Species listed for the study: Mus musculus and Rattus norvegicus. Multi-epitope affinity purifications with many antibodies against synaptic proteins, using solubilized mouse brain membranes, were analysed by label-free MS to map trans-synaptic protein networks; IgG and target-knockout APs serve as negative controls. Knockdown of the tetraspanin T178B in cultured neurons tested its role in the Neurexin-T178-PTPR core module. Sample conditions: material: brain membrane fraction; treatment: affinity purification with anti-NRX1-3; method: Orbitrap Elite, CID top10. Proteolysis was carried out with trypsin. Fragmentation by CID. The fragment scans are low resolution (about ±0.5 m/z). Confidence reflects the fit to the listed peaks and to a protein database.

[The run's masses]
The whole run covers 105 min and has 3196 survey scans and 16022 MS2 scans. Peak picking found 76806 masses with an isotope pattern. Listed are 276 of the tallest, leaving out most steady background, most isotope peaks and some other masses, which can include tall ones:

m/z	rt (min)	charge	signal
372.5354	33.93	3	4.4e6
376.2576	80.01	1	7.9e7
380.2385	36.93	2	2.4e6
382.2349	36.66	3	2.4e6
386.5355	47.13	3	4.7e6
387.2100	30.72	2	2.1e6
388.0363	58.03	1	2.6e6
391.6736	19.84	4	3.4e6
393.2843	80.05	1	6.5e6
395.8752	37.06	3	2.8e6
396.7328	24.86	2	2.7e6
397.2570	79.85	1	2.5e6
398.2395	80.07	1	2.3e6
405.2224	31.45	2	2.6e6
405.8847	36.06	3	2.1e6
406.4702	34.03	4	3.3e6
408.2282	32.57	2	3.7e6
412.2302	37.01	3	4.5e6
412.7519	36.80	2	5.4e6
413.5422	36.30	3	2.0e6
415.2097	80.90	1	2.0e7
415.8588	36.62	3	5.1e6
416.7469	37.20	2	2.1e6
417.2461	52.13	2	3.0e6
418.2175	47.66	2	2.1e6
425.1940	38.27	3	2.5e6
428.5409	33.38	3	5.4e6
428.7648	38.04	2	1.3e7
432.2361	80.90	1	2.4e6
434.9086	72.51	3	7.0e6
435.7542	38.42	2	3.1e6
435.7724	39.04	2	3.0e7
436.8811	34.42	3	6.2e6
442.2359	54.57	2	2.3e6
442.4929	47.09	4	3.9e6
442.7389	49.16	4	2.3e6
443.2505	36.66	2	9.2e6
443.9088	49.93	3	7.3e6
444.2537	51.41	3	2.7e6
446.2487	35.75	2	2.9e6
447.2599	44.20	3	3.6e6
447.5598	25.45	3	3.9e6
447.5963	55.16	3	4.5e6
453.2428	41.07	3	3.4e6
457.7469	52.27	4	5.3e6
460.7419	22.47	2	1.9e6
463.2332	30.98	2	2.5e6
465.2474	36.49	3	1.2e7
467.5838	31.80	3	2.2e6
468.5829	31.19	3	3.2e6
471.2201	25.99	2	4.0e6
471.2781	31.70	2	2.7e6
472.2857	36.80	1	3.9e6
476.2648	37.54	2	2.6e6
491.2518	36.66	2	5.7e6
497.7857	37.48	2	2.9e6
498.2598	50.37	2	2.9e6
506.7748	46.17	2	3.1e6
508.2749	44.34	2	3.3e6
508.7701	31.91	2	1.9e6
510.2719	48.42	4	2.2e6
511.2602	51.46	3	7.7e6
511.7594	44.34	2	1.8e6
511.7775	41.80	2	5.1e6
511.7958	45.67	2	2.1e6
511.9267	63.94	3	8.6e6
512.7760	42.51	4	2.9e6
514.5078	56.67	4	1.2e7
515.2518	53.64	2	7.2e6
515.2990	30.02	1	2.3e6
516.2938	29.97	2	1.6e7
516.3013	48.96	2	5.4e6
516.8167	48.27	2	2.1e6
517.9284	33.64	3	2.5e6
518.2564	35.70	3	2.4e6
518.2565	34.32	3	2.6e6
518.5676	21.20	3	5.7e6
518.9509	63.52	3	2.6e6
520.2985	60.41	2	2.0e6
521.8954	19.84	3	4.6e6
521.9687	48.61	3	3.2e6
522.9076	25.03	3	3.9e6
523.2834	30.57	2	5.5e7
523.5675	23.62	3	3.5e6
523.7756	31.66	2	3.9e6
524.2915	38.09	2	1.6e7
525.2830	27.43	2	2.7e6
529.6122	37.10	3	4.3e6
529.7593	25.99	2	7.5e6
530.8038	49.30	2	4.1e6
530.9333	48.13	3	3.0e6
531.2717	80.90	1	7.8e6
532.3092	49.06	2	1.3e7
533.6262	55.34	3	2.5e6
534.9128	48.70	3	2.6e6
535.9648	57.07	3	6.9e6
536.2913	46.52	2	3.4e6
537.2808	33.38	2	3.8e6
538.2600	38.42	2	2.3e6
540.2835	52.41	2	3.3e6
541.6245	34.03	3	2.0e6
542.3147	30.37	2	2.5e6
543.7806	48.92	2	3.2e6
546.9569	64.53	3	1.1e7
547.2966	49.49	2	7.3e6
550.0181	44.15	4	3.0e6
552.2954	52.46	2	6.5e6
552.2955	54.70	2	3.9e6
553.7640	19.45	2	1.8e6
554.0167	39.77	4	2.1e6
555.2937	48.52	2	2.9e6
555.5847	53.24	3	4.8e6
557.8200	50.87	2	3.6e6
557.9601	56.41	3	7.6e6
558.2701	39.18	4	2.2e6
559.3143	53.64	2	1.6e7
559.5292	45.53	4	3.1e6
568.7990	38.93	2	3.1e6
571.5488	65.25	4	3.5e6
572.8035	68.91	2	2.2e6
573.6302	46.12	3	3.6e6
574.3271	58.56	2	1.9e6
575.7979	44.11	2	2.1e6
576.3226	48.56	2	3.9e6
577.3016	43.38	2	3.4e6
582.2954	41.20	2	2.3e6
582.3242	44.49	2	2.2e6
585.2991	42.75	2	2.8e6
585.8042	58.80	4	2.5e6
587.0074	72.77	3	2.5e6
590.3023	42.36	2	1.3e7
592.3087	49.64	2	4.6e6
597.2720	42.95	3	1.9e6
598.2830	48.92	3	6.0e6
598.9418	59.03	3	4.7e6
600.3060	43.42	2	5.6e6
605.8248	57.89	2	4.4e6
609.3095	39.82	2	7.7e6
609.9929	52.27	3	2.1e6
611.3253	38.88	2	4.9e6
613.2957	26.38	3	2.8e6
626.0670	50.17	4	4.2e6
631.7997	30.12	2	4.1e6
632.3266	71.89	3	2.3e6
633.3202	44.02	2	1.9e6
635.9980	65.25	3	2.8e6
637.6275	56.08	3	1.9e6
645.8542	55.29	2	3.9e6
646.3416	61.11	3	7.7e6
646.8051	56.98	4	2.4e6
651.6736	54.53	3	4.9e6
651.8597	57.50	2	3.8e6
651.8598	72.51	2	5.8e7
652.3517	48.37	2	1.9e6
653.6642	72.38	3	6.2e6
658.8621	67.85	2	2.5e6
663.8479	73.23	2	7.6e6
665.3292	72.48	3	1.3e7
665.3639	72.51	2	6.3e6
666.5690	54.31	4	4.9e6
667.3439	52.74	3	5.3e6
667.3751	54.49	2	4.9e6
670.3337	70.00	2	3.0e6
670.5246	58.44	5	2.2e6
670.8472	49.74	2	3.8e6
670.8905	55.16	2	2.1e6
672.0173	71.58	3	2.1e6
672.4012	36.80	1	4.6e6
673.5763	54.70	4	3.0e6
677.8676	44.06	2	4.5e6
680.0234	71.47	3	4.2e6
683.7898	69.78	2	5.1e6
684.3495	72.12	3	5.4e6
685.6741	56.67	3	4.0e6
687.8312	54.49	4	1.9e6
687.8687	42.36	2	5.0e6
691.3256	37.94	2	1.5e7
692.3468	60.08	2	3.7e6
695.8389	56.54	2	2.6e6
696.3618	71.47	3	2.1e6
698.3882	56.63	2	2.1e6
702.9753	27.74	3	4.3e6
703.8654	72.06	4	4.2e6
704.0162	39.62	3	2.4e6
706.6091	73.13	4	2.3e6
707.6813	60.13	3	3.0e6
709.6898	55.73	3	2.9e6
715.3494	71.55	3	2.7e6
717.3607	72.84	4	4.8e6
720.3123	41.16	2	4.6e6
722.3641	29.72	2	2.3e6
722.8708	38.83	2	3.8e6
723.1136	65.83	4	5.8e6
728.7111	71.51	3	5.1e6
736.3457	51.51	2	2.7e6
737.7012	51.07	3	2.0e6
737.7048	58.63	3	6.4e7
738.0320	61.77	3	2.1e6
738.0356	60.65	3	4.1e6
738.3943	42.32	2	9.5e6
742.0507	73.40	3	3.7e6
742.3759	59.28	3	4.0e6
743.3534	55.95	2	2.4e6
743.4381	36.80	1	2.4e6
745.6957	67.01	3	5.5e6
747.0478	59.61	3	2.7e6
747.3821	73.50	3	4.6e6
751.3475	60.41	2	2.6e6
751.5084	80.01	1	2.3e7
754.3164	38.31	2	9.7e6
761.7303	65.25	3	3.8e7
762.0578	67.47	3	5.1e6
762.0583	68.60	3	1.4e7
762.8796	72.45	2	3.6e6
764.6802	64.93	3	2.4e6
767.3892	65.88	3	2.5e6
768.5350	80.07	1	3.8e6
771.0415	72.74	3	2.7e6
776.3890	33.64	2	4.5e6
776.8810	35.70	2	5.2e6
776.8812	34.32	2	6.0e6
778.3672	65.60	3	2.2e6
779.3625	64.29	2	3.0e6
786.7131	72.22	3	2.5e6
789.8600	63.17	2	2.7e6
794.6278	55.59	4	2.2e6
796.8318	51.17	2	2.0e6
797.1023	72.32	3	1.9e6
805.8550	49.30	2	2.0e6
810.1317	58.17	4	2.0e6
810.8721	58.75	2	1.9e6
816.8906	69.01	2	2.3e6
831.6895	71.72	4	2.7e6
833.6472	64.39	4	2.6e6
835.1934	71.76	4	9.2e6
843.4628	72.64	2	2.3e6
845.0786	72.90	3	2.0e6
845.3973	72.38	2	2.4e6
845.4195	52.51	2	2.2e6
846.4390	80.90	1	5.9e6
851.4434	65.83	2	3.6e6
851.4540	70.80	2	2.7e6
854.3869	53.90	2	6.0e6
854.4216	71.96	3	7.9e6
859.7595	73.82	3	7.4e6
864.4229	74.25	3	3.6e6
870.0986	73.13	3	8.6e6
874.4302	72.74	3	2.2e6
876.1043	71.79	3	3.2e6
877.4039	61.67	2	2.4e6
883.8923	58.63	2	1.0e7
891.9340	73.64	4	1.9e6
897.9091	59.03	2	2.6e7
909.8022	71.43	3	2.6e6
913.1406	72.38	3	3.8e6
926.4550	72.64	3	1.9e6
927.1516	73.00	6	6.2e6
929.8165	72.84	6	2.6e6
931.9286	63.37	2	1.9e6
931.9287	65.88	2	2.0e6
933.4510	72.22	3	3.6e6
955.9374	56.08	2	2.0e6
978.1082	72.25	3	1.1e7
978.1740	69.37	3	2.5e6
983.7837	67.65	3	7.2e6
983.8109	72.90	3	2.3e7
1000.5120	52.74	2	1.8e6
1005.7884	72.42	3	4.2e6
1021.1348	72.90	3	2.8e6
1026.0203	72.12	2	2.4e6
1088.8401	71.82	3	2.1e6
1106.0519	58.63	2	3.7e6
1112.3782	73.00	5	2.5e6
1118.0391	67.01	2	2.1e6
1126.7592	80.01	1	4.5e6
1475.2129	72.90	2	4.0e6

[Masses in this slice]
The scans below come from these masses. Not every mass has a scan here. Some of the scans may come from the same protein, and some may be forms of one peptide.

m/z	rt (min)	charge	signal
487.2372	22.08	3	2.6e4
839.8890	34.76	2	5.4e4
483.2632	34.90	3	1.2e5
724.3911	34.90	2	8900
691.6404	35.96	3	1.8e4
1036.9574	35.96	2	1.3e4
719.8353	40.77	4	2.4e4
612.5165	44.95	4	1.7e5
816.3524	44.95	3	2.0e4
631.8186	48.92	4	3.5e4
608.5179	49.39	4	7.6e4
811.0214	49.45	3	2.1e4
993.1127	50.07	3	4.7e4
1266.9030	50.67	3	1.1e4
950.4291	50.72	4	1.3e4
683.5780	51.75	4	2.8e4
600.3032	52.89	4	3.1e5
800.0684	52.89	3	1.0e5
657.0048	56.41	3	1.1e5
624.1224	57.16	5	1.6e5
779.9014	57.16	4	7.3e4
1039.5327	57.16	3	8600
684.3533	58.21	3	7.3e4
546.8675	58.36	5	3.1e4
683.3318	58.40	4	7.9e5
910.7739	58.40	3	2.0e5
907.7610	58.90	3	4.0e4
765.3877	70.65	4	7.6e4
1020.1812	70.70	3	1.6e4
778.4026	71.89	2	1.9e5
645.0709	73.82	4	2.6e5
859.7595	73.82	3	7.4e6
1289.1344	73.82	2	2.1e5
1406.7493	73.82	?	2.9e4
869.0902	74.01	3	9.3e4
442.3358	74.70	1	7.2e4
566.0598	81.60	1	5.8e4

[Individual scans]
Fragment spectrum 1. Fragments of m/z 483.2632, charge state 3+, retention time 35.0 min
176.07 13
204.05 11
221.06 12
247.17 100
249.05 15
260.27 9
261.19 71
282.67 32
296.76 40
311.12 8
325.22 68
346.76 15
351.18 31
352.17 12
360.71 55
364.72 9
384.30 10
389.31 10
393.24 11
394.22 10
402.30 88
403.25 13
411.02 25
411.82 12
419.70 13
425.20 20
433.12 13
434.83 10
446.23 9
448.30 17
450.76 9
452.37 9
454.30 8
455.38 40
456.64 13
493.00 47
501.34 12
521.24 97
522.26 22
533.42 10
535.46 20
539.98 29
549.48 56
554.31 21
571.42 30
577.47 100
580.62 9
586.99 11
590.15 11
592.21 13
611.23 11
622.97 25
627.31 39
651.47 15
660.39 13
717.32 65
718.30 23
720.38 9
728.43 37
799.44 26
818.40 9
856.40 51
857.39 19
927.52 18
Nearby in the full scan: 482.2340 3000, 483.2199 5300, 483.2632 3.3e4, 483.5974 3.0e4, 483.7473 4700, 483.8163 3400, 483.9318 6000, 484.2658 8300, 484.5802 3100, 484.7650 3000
Plausible peptides:
#1 LRGGHAGATYIFGK [99%]
Protein: Neurexin-3-beta (Nrxn3, Q8C985)
Peak assignments:
* 176.07 = y3++
* 204.05 = y2
* 261.19 = b5++
* 296.76 = b6++
* 325.22 = b7++
* 351.18 = y3
* 360.71 = b8++
* 364.72 = y6++
* 384.30 = b4
* 402.30 = b9-H2O++
* 446.23 = y4-H2O
* 493.00 = b10++
* 521.24 = b5
* 522.26 = b5 isotope
* 549.48 = b11++
* 592.21 = b6
* 622.97 = b12++
* 627.31 = y5
* 651.47 = b13++
* 720.38 = b8
* 728.43 = y6
* 799.44 = y7
* 856.40 = y8
* 857.39 = y8 isotope
* 927.52 = y9

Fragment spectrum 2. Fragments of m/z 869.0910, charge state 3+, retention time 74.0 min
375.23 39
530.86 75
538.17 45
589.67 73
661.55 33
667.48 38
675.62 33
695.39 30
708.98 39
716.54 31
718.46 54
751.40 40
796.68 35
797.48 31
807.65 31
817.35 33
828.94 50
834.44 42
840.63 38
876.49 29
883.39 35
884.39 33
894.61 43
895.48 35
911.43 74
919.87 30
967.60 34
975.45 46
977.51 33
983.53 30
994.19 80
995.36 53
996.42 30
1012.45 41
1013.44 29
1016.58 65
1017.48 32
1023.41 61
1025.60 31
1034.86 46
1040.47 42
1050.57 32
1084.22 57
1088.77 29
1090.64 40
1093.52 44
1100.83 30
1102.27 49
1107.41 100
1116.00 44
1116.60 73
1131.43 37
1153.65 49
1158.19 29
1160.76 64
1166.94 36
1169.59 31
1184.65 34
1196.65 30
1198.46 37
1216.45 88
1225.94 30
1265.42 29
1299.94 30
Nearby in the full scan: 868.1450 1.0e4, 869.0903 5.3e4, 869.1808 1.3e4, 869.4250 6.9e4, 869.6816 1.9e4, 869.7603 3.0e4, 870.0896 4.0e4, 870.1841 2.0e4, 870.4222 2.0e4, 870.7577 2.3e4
Plausible peptides:
#1 HNVDDSLLTTVGSLLEDET[Formyl]YTVR [70%]
#2 HNVDDSLLTTVGS[Formyl]LLEDETYTVR [5%]
Protein: Receptor-type tyrosine-protein phosphatase S (Ptprs, B0V2N1), if the peptide is right
Peak assignments, assuming the first:
* 375.23 = y3
* 538.17 = y4
* 667.48 = y5
* 876.49 = b8-H2O
* 911.43 = y7
* 1034.86 = b19++
* 1040.47 = y8
* 1116.00 = b20++
* 1153.65 = y9
* 1166.94 = b21++
* 1216.45 = b22++

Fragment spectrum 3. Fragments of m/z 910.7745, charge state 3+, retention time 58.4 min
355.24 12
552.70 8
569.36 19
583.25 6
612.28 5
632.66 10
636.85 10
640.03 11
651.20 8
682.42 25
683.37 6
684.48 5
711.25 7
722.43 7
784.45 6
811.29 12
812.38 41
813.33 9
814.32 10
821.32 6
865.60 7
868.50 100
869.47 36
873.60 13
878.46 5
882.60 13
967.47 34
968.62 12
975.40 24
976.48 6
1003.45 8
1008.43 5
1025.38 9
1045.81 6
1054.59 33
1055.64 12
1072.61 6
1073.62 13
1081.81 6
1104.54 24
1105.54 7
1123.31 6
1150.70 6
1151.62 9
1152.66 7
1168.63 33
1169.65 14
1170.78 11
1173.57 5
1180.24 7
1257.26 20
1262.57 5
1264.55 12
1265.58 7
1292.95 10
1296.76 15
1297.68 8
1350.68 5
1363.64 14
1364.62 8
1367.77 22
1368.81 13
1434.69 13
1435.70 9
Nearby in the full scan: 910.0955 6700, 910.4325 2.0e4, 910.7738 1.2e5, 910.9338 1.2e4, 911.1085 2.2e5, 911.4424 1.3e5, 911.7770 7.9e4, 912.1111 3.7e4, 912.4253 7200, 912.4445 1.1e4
Plausible peptides:
#1 TPRDENVYEC[Carbamidomethyl]VAQNSVGEITIHAK [99%]
Protein: Receptor-type tyrosine-protein phosphatase S (Ptprs, B0V2N1)
Peak assignments:
* 355.24 = y3 or b3
* 552.70 = b9++
* 569.36 = y5
* 632.66 = b10++
* 640.03 = y12-H2O++
* 682.42 = y6
* 683.37 = y6 isotope
* 784.45 = a7
* 812.38 = b7
* 813.33 = b7 isotope
* 814.32 = y15++
* 868.50 = y8
* 869.47 = y8 isotope
* 873.60 = b15-H2O++
* 878.46 = y16++
* 882.60 = b15++
* 967.47 = y9
* 968.62 = y9 isotope
* 975.40 = b8
* 976.48 = b8 isotope
* 1025.38 = b18++
* 1054.59 = y10
* 1055.64 = y10 isotope
* 1072.61 = b19-H2O++
* 1081.81 = b19++
* 1104.54 = b9
* 1105.54 = b9 isotope
* 1150.70 = y11-H2O
* 1151.62 = y11-NH3
* 1152.66 = y11-NH3 isotope
* 1168.63 = y11
* 1169.65 = y11 isotope
* 1257.26 = b22++
* 1264.55 = b10
* 1265.58 = b10 isotope
* 1292.95 = b23++
* 1296.76 = y12
* 1297.68 = y12 isotope
* 1350.68 = y13-NH3
* 1363.64 = b11
* 1364.62 = b11 isotope
* 1367.77 = y13
* 1368.81 = y13 isotope
* 1434.69 = b12
* 1435.70 = b12 isotope

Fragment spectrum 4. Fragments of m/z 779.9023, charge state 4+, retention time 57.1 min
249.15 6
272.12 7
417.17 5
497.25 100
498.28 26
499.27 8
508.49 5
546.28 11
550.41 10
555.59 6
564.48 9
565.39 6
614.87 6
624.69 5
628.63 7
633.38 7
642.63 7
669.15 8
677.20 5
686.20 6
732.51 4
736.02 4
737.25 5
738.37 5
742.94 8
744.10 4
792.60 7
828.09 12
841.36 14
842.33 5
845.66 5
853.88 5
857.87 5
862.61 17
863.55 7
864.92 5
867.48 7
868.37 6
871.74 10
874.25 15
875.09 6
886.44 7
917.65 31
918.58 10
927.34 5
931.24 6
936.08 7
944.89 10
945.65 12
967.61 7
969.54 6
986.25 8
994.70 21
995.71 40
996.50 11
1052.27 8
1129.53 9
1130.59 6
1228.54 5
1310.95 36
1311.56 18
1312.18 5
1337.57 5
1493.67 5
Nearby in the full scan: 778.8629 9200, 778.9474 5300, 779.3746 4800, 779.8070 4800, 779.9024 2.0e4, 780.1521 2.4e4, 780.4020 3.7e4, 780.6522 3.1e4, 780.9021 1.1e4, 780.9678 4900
Plausible peptides:
#1 FIREPKDQIGVSGGVASFVC[Carbamidomethyl]QATGDPKPR [99%]
Protein: Receptor-type tyrosine-protein phosphatase S (Ptprs, B0V2N1)
Peak assignments:
* 249.15 = y4++
* 272.12 = y2
* 417.17 = b3
* 497.25 = y4
* 498.28 = y4 isotope
* 546.28 = b4
* 564.48 = b9++
* 614.87 = y11++
* 742.94 = b14++
* 792.60 = b15++
* 828.09 = b16++
* 841.36 = y8
* 842.33 = y8 isotope
* 862.61 = b17-H2O++
* 864.92 = y17-H2O++
* 871.74 = b17++
* 874.25 = y17++ or b25+++
* 886.44 = b7
* 917.65 = y18++
* 936.08 = b18-H2O++
* 944.89 = b18++
* 969.54 = y9
* 994.70 = b19++
* 995.71 = y20++
* 1129.53 = y10
* 1130.59 = y10 isotope
* 1228.54 = y11
* 1310.95 = b25++

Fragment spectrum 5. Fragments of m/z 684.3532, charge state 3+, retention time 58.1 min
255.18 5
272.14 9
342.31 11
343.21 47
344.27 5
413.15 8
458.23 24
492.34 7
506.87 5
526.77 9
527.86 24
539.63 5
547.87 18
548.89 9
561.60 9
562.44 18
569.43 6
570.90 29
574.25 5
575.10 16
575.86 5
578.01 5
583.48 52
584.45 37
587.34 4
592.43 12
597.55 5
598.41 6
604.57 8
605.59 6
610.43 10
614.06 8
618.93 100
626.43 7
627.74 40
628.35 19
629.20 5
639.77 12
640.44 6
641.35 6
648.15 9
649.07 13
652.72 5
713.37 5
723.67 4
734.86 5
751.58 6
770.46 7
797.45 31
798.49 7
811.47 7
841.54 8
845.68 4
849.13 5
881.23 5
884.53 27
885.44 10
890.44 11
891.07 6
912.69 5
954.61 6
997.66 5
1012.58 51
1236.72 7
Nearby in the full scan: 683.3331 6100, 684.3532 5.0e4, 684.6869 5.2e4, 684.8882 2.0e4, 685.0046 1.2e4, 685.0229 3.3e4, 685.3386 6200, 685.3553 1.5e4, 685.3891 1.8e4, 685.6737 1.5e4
Plausible peptides:
#1 GRAGLGEEAAAALSIPEDAPR [99%]
Protein: Receptor-type tyrosine-protein phosphatase S (Ptprs, B0V2N1)
Peak assignments:
* 255.18 = y2-NH3
* 272.14 = y2
* 342.31 = b4
* 343.21 = y3
* 458.23 = y4
* 492.34 = b11++
* 527.86 = b12++
* 587.34 = y5
* 618.93 = b14-H2O++
* 627.74 = b14++
* 797.45 = y7
* 798.49 = y7 isotope
* 841.54 = b9
* 884.53 = y8
* 885.44 = y8 isotope
* 890.44 = b19++
* 1236.72 = b14-H2O

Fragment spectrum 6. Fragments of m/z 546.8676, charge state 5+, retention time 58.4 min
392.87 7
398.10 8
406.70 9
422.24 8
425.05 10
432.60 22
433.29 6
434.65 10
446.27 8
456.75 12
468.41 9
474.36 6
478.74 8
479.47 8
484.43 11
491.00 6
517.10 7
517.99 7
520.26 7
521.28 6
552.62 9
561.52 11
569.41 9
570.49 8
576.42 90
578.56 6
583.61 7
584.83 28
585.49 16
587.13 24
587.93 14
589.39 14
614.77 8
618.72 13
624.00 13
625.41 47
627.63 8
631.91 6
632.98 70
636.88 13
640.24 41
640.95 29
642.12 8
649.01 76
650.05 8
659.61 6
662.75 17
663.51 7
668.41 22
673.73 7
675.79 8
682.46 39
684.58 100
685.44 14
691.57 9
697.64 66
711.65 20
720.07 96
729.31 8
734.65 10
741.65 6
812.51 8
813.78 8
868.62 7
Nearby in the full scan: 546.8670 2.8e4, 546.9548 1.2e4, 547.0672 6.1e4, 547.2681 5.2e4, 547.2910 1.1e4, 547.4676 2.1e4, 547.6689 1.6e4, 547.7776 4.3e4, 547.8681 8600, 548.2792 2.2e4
Same neutral mass as scan 3, at another charge and at about the same time. The peaks in common include that scan's b7, b10++, y5, y6 and y8.
Plausible peptides:
#1 TPRDENVYEC[Carbamidomethyl]VAQNSVGEITIHAK [99%]
Protein: Receptor-type tyrosine-protein phosphatase S (Ptprs, B0V2N1)
Peak assignments:
* 406.70 = b7++ or y7++
* 468.41 = y4
* 569.41 = y5
* 632.98 = b10++
* 649.01 = y12++
* 682.46 = y6
* 684.58 = y13++
* 812.51 = b7
* 868.62 = y8

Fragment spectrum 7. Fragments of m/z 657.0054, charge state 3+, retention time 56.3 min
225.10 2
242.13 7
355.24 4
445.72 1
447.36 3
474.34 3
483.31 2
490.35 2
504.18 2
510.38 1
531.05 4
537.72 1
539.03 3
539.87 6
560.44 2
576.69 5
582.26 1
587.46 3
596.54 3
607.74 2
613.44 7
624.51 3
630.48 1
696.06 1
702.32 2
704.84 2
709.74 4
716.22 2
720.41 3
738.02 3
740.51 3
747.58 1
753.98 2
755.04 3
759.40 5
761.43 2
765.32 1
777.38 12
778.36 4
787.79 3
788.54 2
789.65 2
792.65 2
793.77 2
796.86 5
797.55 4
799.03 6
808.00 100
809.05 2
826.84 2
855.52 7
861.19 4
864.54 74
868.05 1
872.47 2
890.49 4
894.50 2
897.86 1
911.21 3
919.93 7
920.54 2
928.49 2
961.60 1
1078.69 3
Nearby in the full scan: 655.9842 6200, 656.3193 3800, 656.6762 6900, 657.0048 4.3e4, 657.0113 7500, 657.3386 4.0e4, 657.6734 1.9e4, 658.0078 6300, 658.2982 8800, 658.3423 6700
Plausible peptides:
#1 LTVHEGQELALGC[Carbamidomethyl]LAQTK picked at isotope +1 [90%]
Protein: Immunoglobulin superfamily member 8 (Igsf8, Q8R366)
Peak assignments:
* 447.36 = y4
* 539.87 = b10++
* 560.44 = y5
* 596.54 = b11++
* 704.84 = b13++
* 720.41 = y6
* 761.43 = b14++
* 777.38 = y7
* 778.36 = y7 isotope
* 861.19 = b16++
* 890.49 = y8
* 961.60 = y9
* 1078.69 = b10

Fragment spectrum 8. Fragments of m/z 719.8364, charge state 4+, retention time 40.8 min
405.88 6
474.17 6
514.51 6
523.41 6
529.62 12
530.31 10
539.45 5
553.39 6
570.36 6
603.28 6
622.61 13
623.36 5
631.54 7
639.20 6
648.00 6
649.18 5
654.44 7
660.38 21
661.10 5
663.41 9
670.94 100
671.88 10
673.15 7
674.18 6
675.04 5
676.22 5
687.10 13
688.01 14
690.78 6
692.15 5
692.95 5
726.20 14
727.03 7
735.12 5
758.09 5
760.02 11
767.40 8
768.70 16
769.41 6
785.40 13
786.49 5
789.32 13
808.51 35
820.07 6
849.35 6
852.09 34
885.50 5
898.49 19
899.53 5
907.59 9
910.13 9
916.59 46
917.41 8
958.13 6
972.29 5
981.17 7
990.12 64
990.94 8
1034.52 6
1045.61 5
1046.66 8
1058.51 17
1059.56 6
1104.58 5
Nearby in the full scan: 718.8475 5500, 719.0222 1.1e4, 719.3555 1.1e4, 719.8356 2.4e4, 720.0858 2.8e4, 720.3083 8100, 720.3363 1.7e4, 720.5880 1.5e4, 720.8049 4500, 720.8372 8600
Plausible peptides:
#1 KGQQQQSLM[Oxidation]ESM[Oxidation]QPGKPGDWELEGR [99%]
Protein: Rho guanine nucleotide exchange factor 33 (Arhgef33, Q8BW86)
Peak assignments:
* 474.17 = y4
* 570.36 = b5
* 603.28 = y5
* 660.38 = y17+++
* 670.94 = y12++
* 735.12 = y13++
* 760.02 = b13-H2O++
* 767.40 = b7-H2O
* 768.70 = b13++
* 785.40 = b7
* 786.49 = b7 isotope
* 789.32 = y6
* 808.51 = y14++
* 852.09 = y15++
* 898.49 = b8
* 899.53 = b8 isotope
* 907.59 = y16-H2O++
* 910.13 = b16++
* 916.59 = y16++
* 990.12 = y17++
* 1045.61 = b9
* 1046.66 = y18++
* 1058.51 = y9
* 1059.56 = y9 isotope

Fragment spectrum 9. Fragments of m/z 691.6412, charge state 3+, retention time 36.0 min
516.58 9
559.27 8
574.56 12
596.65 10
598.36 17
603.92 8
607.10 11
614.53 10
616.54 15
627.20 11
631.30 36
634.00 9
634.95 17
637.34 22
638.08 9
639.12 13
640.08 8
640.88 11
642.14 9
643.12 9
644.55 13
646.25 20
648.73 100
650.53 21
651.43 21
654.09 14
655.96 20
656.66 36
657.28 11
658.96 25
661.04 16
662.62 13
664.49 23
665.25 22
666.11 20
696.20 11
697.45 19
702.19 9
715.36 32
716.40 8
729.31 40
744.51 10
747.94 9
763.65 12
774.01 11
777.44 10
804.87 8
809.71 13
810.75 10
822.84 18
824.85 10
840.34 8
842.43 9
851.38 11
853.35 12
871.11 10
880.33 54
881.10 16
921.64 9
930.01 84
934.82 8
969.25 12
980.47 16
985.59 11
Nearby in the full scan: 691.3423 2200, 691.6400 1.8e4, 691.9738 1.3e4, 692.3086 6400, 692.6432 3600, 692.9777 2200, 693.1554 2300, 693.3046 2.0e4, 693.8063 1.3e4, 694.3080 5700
Plausible peptides:
#1 AADGTTVVPPEEEEEEEGGK [90%]
Protein: FERM, ARHGEF and pleckstrin domain-containing protein 1 (Farp1, F8VPU2)
Peak assignments:
* 616.54 = b7
* 631.30 = y11++
* 648.73 = y6 or b13++
* 715.36 = b8
* 716.40 = b8 isotope
* 729.31 = y13++
* 777.44 = y7
* 880.33 = y16++

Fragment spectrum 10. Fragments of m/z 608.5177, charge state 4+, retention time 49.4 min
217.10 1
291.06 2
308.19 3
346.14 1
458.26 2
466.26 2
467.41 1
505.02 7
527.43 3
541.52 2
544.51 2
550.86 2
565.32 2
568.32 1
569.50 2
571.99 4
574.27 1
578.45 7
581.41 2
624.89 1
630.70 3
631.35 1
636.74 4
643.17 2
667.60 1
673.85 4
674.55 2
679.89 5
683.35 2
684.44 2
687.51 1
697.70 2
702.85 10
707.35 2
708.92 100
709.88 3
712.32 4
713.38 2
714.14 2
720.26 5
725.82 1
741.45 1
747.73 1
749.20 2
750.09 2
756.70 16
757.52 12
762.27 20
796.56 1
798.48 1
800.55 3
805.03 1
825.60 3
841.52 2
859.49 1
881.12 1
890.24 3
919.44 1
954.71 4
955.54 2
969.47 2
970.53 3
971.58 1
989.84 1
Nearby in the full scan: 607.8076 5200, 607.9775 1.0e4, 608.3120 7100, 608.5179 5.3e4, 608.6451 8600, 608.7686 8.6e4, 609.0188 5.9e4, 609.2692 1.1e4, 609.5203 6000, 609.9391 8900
Plausible peptides:
#1 FC[Carbamidomethyl]SEEEHPMEGKEEFVATFK [99%]
Protein: Neurexin 2 (Nrxn2, A0ABK0LJ01, Rattus norvegicus)
Peak assignments:
* 308.19 = b2
* 550.86 = y14+++
* 578.45 = y10++
* 702.85 = y18-H2O+++
* 712.32 = y6
* 713.38 = y6 isotope
* 762.27 = y19+++
* 825.60 = y14++
* 890.24 = y15++
* 954.71 = y16++
* 970.53 = y8
* 971.58 = y8 isotope

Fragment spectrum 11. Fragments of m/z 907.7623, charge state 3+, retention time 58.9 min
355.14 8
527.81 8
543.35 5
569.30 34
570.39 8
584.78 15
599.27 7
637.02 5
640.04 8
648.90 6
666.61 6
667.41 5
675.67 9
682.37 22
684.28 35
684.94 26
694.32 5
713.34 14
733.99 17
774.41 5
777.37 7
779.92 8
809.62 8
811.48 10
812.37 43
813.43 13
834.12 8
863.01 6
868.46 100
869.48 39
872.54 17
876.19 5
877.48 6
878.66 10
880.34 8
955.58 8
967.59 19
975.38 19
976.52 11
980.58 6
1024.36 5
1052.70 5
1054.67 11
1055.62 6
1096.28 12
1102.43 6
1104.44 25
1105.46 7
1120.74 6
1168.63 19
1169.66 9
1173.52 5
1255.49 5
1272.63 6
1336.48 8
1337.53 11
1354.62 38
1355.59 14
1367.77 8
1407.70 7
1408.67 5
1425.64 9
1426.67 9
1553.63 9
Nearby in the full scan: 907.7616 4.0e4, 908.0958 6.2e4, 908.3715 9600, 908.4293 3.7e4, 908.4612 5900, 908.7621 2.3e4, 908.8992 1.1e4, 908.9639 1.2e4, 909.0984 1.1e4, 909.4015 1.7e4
Compared with scan 6, this peptide measures about 9.04 Da lighter. Shared peaks include scan 6's b7, y5, y6, y8, y12++ and y13++.
Plausible peptides:
#1 TPRDENVYEC[Trioxidation]VAQNSVGEITIHAK [90%]
Protein: Receptor-type tyrosine-protein phosphatase S (Ptprs, B0V2N1)
Peak assignments:
* 355.14 = y3 or b3
* 527.81 = y10++
* 569.30 = y5
* 570.39 = y5 isotope
* 584.78 = y11++
* 599.27 = b5
* 648.90 = y12++
* 682.37 = y6
* 684.28 = y13++
* 713.34 = b6 or b12++
* 733.99 = y14++
* 777.37 = b13++
* 809.62 = y15++
* 811.48 = y7
* 812.37 = b7
* 813.43 = b7 isotope
* 834.12 = b14++
* 868.46 = y8
* 869.48 = y8 isotope
* 955.58 = y17++
* 967.59 = y9
* 975.38 = b8
* 976.52 = b8 isotope
* 1054.67 = y10
* 1055.62 = y10 isotope
* 1104.44 = b9
* 1105.46 = b9 isotope
* 1168.63 = y11
* 1169.66 = y11 isotope
* 1255.49 = b10
* 1336.48 = b11-H2O
* 1337.53 = b11-NH3
* 1354.62 = b11
* 1355.59 = b11 isotope
* 1367.77 = y13
* 1425.64 = b12
* 1426.67 = b12 isotope
* 1553.63 = b13

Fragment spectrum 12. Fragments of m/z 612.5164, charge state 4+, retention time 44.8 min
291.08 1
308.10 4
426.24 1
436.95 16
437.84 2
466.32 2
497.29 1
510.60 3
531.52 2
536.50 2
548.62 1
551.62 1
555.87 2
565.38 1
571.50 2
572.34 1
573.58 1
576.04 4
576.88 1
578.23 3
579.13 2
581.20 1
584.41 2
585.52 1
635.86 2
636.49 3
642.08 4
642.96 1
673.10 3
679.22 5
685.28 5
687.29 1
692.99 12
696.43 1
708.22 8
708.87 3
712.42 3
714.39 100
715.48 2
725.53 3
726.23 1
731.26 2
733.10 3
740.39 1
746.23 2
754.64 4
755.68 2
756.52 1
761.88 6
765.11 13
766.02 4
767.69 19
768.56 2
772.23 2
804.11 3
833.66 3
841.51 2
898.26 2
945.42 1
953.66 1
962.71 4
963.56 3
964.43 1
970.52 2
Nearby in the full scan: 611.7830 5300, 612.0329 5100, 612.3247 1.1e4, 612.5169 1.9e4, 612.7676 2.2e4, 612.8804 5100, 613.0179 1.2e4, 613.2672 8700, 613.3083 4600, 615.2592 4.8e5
Compared with scan 10, this peptide measures about 15.99 Da heavier. Recurring here: that scan's b2, y6 and y10++. Shifted by that mass, divided by the ion's charge: scan 10's y14++ to 833.66, y16++ to 962.71.
Plausible peptides:
#1 FC[Carbamidomethyl]SEEEHPM[Oxidation]EGKEEFVATFK [99%]
Protein: Neurexin 2 (Nrxn2, A0ABK0LJ01, Rattus norvegicus)
Peak assignments:
* 308.10 = b2
* 466.32 = y4
* 578.23 = y10++
* 708.22 = y18-H2O+++ or y12-NH3++
* 712.42 = y6
* 714.39 = y18+++
* 765.11 = y13++
* 767.69 = y19+++ or b19+++
* 833.66 = y14++
* 962.71 = y16++

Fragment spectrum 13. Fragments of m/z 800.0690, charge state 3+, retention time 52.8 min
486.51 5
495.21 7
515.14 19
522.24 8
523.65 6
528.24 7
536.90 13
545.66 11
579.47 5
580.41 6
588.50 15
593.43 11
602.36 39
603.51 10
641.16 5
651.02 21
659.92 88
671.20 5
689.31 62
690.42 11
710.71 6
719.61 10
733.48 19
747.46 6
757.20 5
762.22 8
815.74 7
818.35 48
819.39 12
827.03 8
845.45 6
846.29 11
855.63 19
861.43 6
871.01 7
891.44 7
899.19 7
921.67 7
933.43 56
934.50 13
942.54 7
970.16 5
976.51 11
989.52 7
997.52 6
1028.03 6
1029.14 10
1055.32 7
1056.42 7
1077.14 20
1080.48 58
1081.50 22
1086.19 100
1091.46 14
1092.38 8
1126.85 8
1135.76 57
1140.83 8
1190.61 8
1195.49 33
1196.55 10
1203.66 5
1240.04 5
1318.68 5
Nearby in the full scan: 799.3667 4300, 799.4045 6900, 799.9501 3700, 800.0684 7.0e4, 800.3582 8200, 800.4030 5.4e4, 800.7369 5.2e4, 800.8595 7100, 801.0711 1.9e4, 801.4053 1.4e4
Plausible peptides:
#1 KVNSQRFETIDFDESSGAVLR [99%]
Protein: Receptor-type tyrosine-protein phosphatase S (Ptprs, B0V2N1)
Peak assignments:
* 495.21 = b8++
* 515.14 = y5
* 545.66 = b9++
* 593.43 = b10-H2O++
* 602.36 = y6 or b10++
* 651.02 = b11-H2O++
* 659.92 = b11++
* 689.31 = y7
* 690.42 = y7 isotope
* 733.48 = b12++
* 818.35 = y8
* 819.39 = y8 isotope
* 846.29 = b14-H2O++
* 855.63 = b14++
* 933.43 = y9
* 934.50 = y9 isotope
* 942.54 = b16++
* 976.51 = y17-H2O++
* 989.52 = b8
* 1029.14 = y18++
* 1077.14 = y19-H2O++
* 1080.48 = y10
* 1081.50 = y10 isotope
* 1086.19 = y19++
* 1135.76 = y20++
* 1195.49 = y11
* 1196.55 = y11 isotope
* 1203.66 = b10
* 1318.68 = b11

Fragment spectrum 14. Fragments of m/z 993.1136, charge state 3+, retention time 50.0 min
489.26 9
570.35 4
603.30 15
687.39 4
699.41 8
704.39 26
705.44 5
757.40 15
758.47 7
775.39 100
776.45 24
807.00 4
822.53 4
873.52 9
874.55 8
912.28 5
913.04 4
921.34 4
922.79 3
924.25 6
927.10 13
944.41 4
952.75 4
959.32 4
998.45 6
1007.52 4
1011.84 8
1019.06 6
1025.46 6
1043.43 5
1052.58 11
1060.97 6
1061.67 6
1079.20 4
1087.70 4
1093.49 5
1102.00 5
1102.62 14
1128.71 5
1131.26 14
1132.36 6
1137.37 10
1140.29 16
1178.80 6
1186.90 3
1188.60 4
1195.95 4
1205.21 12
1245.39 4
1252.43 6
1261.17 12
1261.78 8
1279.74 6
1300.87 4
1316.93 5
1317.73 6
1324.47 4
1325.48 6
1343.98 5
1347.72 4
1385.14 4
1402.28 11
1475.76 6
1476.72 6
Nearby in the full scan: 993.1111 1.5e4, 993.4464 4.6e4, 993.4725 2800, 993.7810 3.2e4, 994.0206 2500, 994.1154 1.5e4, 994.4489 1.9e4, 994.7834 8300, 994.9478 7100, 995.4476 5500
Plausible peptides:
#1 SGALQIESSEETDQGKYEC[Trioxidation]VATNSAGVR [90%]
Protein: Receptor-type tyrosine-protein phosphatase S (Ptprs, B0V2N1)
Peak assignments:
* 489.26 = y5
* 570.35 = b6
* 603.30 = y6
* 687.39 = y7-NH3
* 699.41 = b7
* 704.39 = y7
* 705.44 = y7 isotope
* 757.40 = y8-H2O
* 758.47 = y8-H2O isotope
* 775.39 = y8
* 776.45 = y8 isotope
* 873.52 = y16++ or b9
* 1007.52 = y10-H2O
* 1025.46 = y10
* 1052.58 = b19++
* 1102.00 = b20++
* 1131.26 = y21-H2O++
* 1140.29 = y21++
* 1261.17 = y23++
* 1317.73 = y12
* 1347.72 = b13
* 1402.28 = b27++
* 1475.76 = b14
* 1476.72 = b14 isotope

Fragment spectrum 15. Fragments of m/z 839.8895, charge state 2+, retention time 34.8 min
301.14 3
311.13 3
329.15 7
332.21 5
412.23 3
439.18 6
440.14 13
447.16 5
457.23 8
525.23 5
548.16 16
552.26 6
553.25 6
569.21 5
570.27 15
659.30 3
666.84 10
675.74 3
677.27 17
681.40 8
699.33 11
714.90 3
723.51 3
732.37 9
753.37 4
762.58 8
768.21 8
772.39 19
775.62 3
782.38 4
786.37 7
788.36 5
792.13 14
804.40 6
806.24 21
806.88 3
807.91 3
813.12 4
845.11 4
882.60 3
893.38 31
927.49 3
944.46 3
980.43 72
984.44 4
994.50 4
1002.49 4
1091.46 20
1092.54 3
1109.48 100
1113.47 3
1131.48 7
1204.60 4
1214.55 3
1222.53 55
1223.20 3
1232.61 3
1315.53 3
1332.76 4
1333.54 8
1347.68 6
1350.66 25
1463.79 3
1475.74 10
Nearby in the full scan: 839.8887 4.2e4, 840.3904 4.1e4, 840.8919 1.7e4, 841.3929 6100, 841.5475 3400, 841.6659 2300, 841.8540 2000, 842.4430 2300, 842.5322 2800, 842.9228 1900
Against scan 14, this peptide measures about 1298.55 Da lighter. Shared peaks include that scan's b6, b7, b13 and b14.
Plausible peptides:
#1 SGALQIESSEETDQGK [99%]
Protein: Receptor-type tyrosine-protein phosphatase S (Ptprs, B0V2N1)
Peak assignments:
* 301.14 = a4
* 311.13 = b4-H2O
* 329.15 = b4
* 332.21 = y3
* 439.18 = b5-H2O
* 440.14 = b5-NH3
* 447.16 = y4
* 457.23 = b5
* 548.16 = y5
* 552.26 = b6-H2O
* 570.27 = b6
* 659.30 = y6-H2O
* 666.84 = y12-H2O++
* 675.74 = y12++
* 677.27 = y6
* 681.40 = b7-H2O
* 699.33 = b7
* 732.37 = y13++
* 768.21 = y14++ or b8-H2O
* 786.37 = b8
* 788.36 = y7-H2O
* 806.24 = y7
* 893.38 = y8
* 980.43 = y9
* 984.44 = b10-H2O
* 1002.49 = b10
* 1091.46 = y10-H2O
* 1092.54 = y10-H2O isotope
* 1109.48 = y10
* 1113.47 = b11-H2O
* 1131.48 = b11
* 1214.55 = b12-H2O
* 1222.53 = y11
* 1232.61 = b12
* 1333.54 = y12-NH3
* 1347.68 = b13
* 1350.66 = y12
* 1463.79 = y13
* 1475.74 = b14

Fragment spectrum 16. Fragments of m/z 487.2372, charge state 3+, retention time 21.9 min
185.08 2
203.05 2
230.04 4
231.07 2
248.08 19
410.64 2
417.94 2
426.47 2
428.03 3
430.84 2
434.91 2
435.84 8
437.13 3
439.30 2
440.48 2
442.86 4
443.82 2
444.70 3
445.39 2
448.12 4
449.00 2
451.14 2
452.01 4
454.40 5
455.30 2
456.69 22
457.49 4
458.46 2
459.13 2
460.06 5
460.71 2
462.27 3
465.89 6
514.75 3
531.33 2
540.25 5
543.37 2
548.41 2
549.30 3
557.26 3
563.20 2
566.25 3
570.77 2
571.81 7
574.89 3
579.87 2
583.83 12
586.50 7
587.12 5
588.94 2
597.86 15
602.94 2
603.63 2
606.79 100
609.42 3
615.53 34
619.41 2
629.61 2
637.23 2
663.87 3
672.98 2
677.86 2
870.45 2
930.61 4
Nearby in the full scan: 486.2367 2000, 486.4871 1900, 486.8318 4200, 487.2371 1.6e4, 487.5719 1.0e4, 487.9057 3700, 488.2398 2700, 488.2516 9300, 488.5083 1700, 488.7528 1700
Plausible peptides:
#1 DN[Deamidated]SNTHSLKVDTK [85%]
#2 DNSN[Deamidated]THSLKVDTK [10%]
Protein: Neurexin-3 (Nrxn3, Q07310, Rattus norvegicus)
Peak assignments, assuming the first:
* 248.08 = y2
* 435.84 = b8++
* 462.27 = y4
* 514.75 = y9++
* 549.30 = b10++
* 571.81 = y10++
* 597.86 = b11-H2O++
* 606.79 = b11++
* 615.53 = y11++
* 672.98 = y12++
* 870.45 = b8

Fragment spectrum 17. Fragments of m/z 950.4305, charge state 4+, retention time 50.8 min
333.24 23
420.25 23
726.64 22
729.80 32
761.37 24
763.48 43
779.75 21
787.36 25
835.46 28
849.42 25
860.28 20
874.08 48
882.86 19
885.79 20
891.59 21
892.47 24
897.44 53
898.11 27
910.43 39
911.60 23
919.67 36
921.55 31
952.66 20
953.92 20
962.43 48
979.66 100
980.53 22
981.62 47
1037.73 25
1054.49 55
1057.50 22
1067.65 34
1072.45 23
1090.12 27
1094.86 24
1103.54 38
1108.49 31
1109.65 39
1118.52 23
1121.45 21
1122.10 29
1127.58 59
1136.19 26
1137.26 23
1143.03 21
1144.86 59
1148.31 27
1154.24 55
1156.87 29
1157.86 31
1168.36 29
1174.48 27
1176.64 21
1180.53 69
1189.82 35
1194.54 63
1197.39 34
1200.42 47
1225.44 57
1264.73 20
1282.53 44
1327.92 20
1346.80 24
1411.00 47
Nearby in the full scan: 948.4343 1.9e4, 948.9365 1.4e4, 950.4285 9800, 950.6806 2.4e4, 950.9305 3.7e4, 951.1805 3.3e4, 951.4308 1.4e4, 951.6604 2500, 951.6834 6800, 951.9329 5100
Plausible peptides:
#1 SNGPTPELLASSPPDNKSPDEATAADQESEDDLSASR [90%]
Protein: FERM, ARHGEF and pleckstrin domain-containing protein 1 (Farp1, F8VPU2)
Peak assignments:
* 333.24 = y3
* 420.25 = y4
* 763.48 = y7
* 779.75 = y22+++
* 882.86 = y25+++
* 891.59 = b9-H2O
* 892.47 = y8
* 898.11 = y17++
* 952.66 = a10
* 979.66 = y9
* 1067.65 = b11 or b21++
* 1108.49 = y10
* 1282.53 = b26++
* 1411.00 = b28++

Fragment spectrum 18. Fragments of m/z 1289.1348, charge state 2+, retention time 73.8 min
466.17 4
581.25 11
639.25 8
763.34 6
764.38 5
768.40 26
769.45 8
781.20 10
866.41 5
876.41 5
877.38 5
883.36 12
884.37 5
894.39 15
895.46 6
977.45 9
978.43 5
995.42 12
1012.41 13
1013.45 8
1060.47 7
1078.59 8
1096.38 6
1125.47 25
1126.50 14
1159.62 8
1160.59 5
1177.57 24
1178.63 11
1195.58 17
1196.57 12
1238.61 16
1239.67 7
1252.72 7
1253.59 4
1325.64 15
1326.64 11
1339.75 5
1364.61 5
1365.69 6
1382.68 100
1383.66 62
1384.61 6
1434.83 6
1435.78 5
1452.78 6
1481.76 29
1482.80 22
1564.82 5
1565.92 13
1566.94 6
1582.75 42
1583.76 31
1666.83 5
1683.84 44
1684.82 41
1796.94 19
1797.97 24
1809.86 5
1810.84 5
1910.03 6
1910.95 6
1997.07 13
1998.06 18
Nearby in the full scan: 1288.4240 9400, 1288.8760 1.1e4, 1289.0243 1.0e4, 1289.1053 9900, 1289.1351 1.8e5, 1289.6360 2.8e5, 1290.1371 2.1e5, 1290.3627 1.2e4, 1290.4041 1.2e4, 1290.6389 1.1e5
Plausible peptides:
#1 HNVDDSLLTTVGSLLEDETYTVR [99%]
Protein: Receptor-type tyrosine-protein phosphatase S (Ptprs, B0V2N1)
Peak assignments:
* 466.17 = b4
* 581.25 = b5
* 639.25 = y5
* 763.34 = b7-H2O
* 768.40 = y6
* 769.45 = y6 isotope
* 781.20 = b7
* 876.41 = b8-H2O
* 877.38 = b8-NH3
* 883.36 = y7
* 884.37 = y7 isotope
* 894.39 = b8
* 895.46 = b8 isotope
* 977.45 = b9-H2O
* 995.42 = b9
* 1012.41 = y8
* 1013.45 = y8 isotope
* 1078.59 = b10-H2O
* 1096.38 = b10
* 1125.47 = y9
* 1126.50 = y9 isotope
* 1177.57 = b11-H2O
* 1178.63 = b11-H2O isotope
* 1195.58 = b11
* 1196.57 = b11 isotope
* 1238.61 = y10
* 1239.67 = y10 isotope
* 1252.72 = b12
* 1253.59 = b12 isotope
* 1325.64 = y11
* 1326.64 = y11 isotope
* 1339.75 = b13
* 1364.61 = y12-H2O
* 1365.69 = y12-NH3
* 1382.68 = y12
* 1383.66 = y12 isotope
* 1434.83 = b14-H2O
* 1452.78 = b14
* 1481.76 = y13
* 1482.80 = y13 isotope
* 1564.82 = y14-H2O
* 1565.92 = b15
* 1566.94 = b15 isotope
* 1582.75 = y14
* 1583.76 = y14 isotope
* 1683.84 = y15
* 1684.82 = y15 isotope
* 1796.94 = y16
* 1797.97 = y16 isotope
* 1809.86 = b17
* 1810.84 = b17 isotope
* 1910.03 = y17
* 1997.07 = y18
* 1998.06 = y18 isotope

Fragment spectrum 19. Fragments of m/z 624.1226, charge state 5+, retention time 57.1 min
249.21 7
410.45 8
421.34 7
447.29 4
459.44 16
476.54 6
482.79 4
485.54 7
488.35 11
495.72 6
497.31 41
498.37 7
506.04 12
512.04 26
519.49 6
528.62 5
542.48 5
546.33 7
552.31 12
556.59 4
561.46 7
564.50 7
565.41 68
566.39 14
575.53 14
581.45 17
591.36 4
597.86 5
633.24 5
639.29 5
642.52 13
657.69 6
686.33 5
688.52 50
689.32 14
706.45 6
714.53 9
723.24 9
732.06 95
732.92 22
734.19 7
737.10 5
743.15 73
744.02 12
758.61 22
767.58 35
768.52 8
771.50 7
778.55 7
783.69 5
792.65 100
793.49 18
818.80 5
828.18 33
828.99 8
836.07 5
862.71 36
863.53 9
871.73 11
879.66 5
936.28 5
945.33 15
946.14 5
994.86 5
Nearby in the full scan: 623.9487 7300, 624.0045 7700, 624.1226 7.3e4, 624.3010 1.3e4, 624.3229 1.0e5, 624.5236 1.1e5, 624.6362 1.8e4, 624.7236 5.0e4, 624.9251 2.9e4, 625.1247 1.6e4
Same neutral mass as scan 4, in a different charge state and at about the same time. Shared peaks include that scan's b4, b14++, b15++, b16++, b17++, b18++ and y4.
Plausible peptides:
#1 FIREPKDQIGVSGGVASFVC[Carbamidomethyl]QATGDPKPR [99%]
Protein: Receptor-type tyrosine-protein phosphatase S (Ptprs, B0V2N1)
Peak assignments:
* 497.31 = y4
* 498.37 = y4 isotope
* 512.04 = y14+++
* 546.33 = b4
* 552.31 = b16+++
* 565.41 = y10++
* 581.45 = b17+++
* 642.52 = b11++
* 688.52 = y12++
* 714.53 = b13++
* 732.06 = y13++
* 743.15 = b14++
* 758.61 = y14-H2O++
* 767.58 = y14++
* 771.50 = b6
* 792.65 = b15++
* 828.18 = b16++
* 862.71 = b17-H2O++
* 871.73 = b17++
* 945.33 = b18++

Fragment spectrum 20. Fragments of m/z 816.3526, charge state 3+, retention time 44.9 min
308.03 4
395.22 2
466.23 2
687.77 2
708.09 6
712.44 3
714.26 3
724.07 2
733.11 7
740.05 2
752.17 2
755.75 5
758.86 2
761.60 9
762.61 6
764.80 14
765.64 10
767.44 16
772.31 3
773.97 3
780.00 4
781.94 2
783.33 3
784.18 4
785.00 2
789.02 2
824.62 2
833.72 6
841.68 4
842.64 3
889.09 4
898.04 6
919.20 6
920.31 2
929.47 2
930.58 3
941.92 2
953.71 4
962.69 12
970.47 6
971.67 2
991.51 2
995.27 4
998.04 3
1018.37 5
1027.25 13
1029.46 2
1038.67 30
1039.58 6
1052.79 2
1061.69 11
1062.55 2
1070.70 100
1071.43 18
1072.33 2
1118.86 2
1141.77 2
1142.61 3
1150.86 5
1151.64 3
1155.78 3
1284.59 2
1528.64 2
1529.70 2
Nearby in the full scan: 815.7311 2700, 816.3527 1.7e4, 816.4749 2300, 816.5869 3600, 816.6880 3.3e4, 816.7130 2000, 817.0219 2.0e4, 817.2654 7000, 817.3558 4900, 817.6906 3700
The same neutral mass as scan 12, at another charge and at about the same time. Recurring here: that scan's b2, y4, y6, y13++ and y16++.
Plausible peptides:
#1 FC[Carbamidomethyl]SEEEHPM[Oxidation]EGKEEFVATFK [99%]
Protein: Neurexin 2 (Nrxn2, A0ABK0LJ01, Rattus norvegicus)
Peak assignments:
* 308.03 = b2
* 466.23 = y4
* 712.44 = y6
* 764.80 = y13++
* 767.44 = y19+++
* 898.04 = y15++
* 919.20 = b7
* 920.31 = b7 isotope
* 941.92 = b15++
* 962.69 = y16++
* 970.47 = y8
* 971.67 = y8 isotope
* 1027.25 = y17++ or b17++
* 1061.69 = y18-H2O++
* 1070.70 = y18++
* 1284.59 = y11
* 1528.64 = y13
* 1529.70 = y13 isotope

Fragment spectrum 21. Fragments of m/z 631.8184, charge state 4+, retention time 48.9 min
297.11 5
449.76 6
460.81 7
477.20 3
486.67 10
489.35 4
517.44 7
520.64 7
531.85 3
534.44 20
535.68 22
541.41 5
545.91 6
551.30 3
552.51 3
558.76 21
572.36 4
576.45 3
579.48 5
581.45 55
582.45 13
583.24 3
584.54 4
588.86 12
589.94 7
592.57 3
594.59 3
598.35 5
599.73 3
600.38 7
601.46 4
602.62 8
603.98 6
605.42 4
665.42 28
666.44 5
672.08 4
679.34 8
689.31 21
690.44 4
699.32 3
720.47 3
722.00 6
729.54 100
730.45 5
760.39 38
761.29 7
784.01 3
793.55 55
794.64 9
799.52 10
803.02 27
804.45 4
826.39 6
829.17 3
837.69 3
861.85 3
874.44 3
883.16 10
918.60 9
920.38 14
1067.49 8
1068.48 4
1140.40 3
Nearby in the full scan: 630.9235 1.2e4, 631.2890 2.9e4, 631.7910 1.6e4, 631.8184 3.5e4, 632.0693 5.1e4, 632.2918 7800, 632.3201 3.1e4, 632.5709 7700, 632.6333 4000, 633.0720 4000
Plausible peptides:
#1 KHERPESLLAPAQFC[Carbamidomethyl]AAEQDVK [99%]
Protein: Rho guanine nucleotide exchange factor 33 (Arhgef33, Q8BW86)
Peak assignments:
* 486.67 = b13+++
* 534.44 = y9++ or b4-NH3
* 535.68 = b14+++
* 551.30 = b4
* 581.45 = b10++
* 600.38 = y5-H2O
* 665.42 = b12++
* 689.31 = y6
* 690.44 = y6 isotope
* 729.54 = b13++
* 760.39 = y7
* 761.29 = y7 isotope
* 793.55 = b21+++
* 799.52 = y21+++
* 803.02 = b14++
* 883.16 = b15++
* 918.60 = b16++
* 920.38 = y8
* 1067.49 = y9
* 1068.48 = y9 isotope

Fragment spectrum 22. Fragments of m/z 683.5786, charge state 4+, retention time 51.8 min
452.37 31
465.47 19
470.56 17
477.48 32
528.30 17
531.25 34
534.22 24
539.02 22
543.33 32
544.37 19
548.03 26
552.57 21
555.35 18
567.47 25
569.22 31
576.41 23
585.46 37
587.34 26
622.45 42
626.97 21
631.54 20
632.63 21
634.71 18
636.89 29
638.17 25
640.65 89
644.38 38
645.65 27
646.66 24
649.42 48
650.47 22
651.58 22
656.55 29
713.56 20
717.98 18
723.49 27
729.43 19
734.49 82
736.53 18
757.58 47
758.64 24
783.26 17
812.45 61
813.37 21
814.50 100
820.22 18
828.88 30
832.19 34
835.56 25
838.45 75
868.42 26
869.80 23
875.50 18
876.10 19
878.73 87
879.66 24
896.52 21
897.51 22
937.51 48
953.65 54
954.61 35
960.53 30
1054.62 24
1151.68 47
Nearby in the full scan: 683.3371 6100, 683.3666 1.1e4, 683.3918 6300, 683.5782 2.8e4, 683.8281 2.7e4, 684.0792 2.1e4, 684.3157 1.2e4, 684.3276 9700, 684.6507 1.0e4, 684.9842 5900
Relative to scan 3, the neutral mass is about 0.98 Da heavier. Shared peaks include scan 3's b7, y5, y8, y10, y15++ and y16++.
Plausible peptides:
#1 TPRDENVYEC[Carbamidomethyl]VAQN[Deamidated]SVGEITIHAK [80%]
#2 TPRDENVYEC[Carbamidomethyl]VAQ[Deamidated]NSVGEITIHAK [10%]
Protein: Receptor-type tyrosine-protein phosphatase S (Ptprs, B0V2N1)
Peak assignments, assuming the first:
* 543.33 = y15+++
* 569.22 = y5
* 585.46 = y11++
* 649.42 = y12++
* 717.98 = b12++
* 734.49 = y14++
* 812.45 = b7
* 813.37 = b7 isotope
* 814.50 = y15++
* 868.42 = y8
* 878.73 = y16++
* 960.53 = y17++
* 1054.62 = y10

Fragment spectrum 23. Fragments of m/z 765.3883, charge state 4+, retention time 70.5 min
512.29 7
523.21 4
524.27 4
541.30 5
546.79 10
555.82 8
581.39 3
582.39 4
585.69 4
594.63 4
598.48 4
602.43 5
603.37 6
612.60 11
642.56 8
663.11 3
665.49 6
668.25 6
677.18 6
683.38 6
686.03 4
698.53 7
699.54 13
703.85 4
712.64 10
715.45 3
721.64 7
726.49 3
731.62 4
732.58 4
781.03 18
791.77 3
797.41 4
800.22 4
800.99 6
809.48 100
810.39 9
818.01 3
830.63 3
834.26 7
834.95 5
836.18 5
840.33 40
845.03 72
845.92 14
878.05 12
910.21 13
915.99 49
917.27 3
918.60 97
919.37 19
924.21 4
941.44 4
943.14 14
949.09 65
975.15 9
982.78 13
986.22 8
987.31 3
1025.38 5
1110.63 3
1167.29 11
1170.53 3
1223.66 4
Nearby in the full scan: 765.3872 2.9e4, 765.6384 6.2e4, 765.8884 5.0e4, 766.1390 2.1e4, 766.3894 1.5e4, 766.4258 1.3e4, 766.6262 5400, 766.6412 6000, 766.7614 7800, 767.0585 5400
Plausible peptides:
#1 LTVNLGKGPETLFAGYNLNDNEWHTVR [99%]
Protein: Isoform 10a of Neurexin-1 (Nrxn1, Q63372-10, Rattus norvegicus)
Peak assignments:
* 512.29 = y4
* 541.30 = b5
* 598.48 = b6
* 612.60 = b12++ or y15+++
* 686.03 = b13++
* 699.54 = y11++
* 712.64 = b14-H2O++
* 726.49 = b7
* 781.03 = y12++
* 809.48 = y13++
* 840.33 = y22+++
* 845.03 = y14++
* 878.05 = y23+++
* 915.99 = y24+++
* 918.60 = y15++
* 941.44 = y7
* 943.14 = y25-H2O+++ or y25-NH3+++
* 949.09 = y25+++
* 975.15 = y16++
* 982.78 = y26+++
* 1110.63 = b11
* 1167.29 = y20++
* 1170.53 = y9
* 1223.66 = b12

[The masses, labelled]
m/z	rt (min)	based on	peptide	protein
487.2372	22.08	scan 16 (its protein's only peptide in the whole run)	DN[Deamidated]SNTHSLKVDTK (site uncertain)	Nrxn3 (rests on one peptide)
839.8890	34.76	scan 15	SGALQIESSEETDQGK	Ptprs
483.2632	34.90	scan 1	LRGGHAGATYIFGK	Nrxn3
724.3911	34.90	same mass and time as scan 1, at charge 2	LRGGHAGATYIFGK	Nrxn3
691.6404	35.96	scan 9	AADGTTVVPPEEEEEEEGGK	Farp1
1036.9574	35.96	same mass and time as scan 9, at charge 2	AADGTTVVPPEEEEEEEGGK	Farp1
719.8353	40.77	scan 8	KGQQQQSLM[Oxidation]ESM[Oxidation]QPGKPGDWELEGR	Arhgef33
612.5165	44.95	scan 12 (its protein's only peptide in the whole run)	FC[Carbamidomethyl]SEEEHPM[Oxidation]EGKEEFVATFK	Nrxn2 (rests on one peptide)
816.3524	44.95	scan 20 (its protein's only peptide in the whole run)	FC[Carbamidomethyl]SEEEHPM[Oxidation]EGKEEFVATFK	Nrxn2 (rests on one peptide)
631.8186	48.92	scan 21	KHERPESLLAPAQFC[Carbamidomethyl]AAEQDVK	Arhgef33
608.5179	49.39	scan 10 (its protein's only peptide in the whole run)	FC[Carbamidomethyl]SEEEHPMEGKEEFVATFK	Nrxn2 (rests on one peptide)
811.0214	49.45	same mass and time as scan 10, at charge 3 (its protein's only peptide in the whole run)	FC[Carbamidomethyl]SEEEHPMEGKEEFVATFK	Nrxn2 (rests on one peptide)
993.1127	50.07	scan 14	SGALQIESSEETDQGKYEC[Trioxidation]VATNSAGVR	Ptprs
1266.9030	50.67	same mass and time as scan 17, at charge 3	SNGPTPELLASSPPDNKSPDEATAADQESEDDLSASR	Farp1
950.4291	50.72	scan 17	SNGPTPELLASSPPDNKSPDEATAADQESEDDLSASR	Farp1
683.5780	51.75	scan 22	TPRDENVYEC[Carbamidomethyl]VAQN[Deamidated]SVGEITIHAK (site uncertain)	Ptprs
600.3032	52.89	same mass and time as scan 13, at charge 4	KVNSQRFETIDFDESSGAVLR	Ptprs
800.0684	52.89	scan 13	KVNSQRFETIDFDESSGAVLR	Ptprs
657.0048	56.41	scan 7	LTVHEGQELALGC[Carbamidomethyl]LAQTK picked at isotope +1	Igsf8
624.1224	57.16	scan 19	FIREPKDQIGVSGGVASFVC[Carbamidomethyl]QATGDPKPR	Ptprs
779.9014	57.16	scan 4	FIREPKDQIGVSGGVASFVC[Carbamidomethyl]QATGDPKPR	Ptprs
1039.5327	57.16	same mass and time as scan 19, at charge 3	FIREPKDQIGVSGGVASFVC[Carbamidomethyl]QATGDPKPR	Ptprs
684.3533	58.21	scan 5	GRAGLGEEAAAALSIPEDAPR	Ptprs
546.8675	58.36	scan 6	TPRDENVYEC[Carbamidomethyl]VAQNSVGEITIHAK	Ptprs
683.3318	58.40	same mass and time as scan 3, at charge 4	TPRDENVYEC[Carbamidomethyl]VAQNSVGEITIHAK	Ptprs
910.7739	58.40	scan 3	TPRDENVYEC[Carbamidomethyl]VAQNSVGEITIHAK	Ptprs
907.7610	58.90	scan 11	TPRDENVYEC[Trioxidation]VAQNSVGEITIHAK	Ptprs
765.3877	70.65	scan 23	LTVNLGKGPETLFAGYNLNDNEWHTVR	Nrxn1
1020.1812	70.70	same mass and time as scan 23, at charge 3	LTVNLGKGPETLFAGYNLNDNEWHTVR	Nrxn1
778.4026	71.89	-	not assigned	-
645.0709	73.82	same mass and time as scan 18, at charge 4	HNVDDSLLTTVGSLLEDETYTVR	Ptprs
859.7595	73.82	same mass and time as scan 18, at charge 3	HNVDDSLLTTVGSLLEDETYTVR	Ptprs
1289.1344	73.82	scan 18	HNVDDSLLTTVGSLLEDETYTVR	Ptprs
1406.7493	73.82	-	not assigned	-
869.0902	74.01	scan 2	HNVDDSLLTTVGSLLEDET[Formyl]YTVR (uncertain)	Ptprs, if the peptide is right
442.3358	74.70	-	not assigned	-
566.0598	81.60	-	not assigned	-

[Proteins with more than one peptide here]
- Scans 3, 4, 5, 6, 11, 13, 14, 15, 18, 19 and 22: 7 peptides of Receptor-type tyrosine-protein phosphatase S (Ptprs, B0V2N1). These scans cover residues 35-63, 72-92, 98-121, 189-216, 465-487 and 885-905 of its 1907 residues. Scan 2 may belong here too.
- Scans 8 and 21: 2 peptides of Rho guanine nucleotide exchange factor 33 (Arhgef33, Q8BW86). These scans cover residues 528-574 of its 850 residues.
- Scans 9 and 17: 2 peptides of FERM, ARHGEF and pleckstrin domain-containing protein 1 (Farp1, F8VPU2). These scans cover residues 439-458 and 864-900 of its 1048 residues.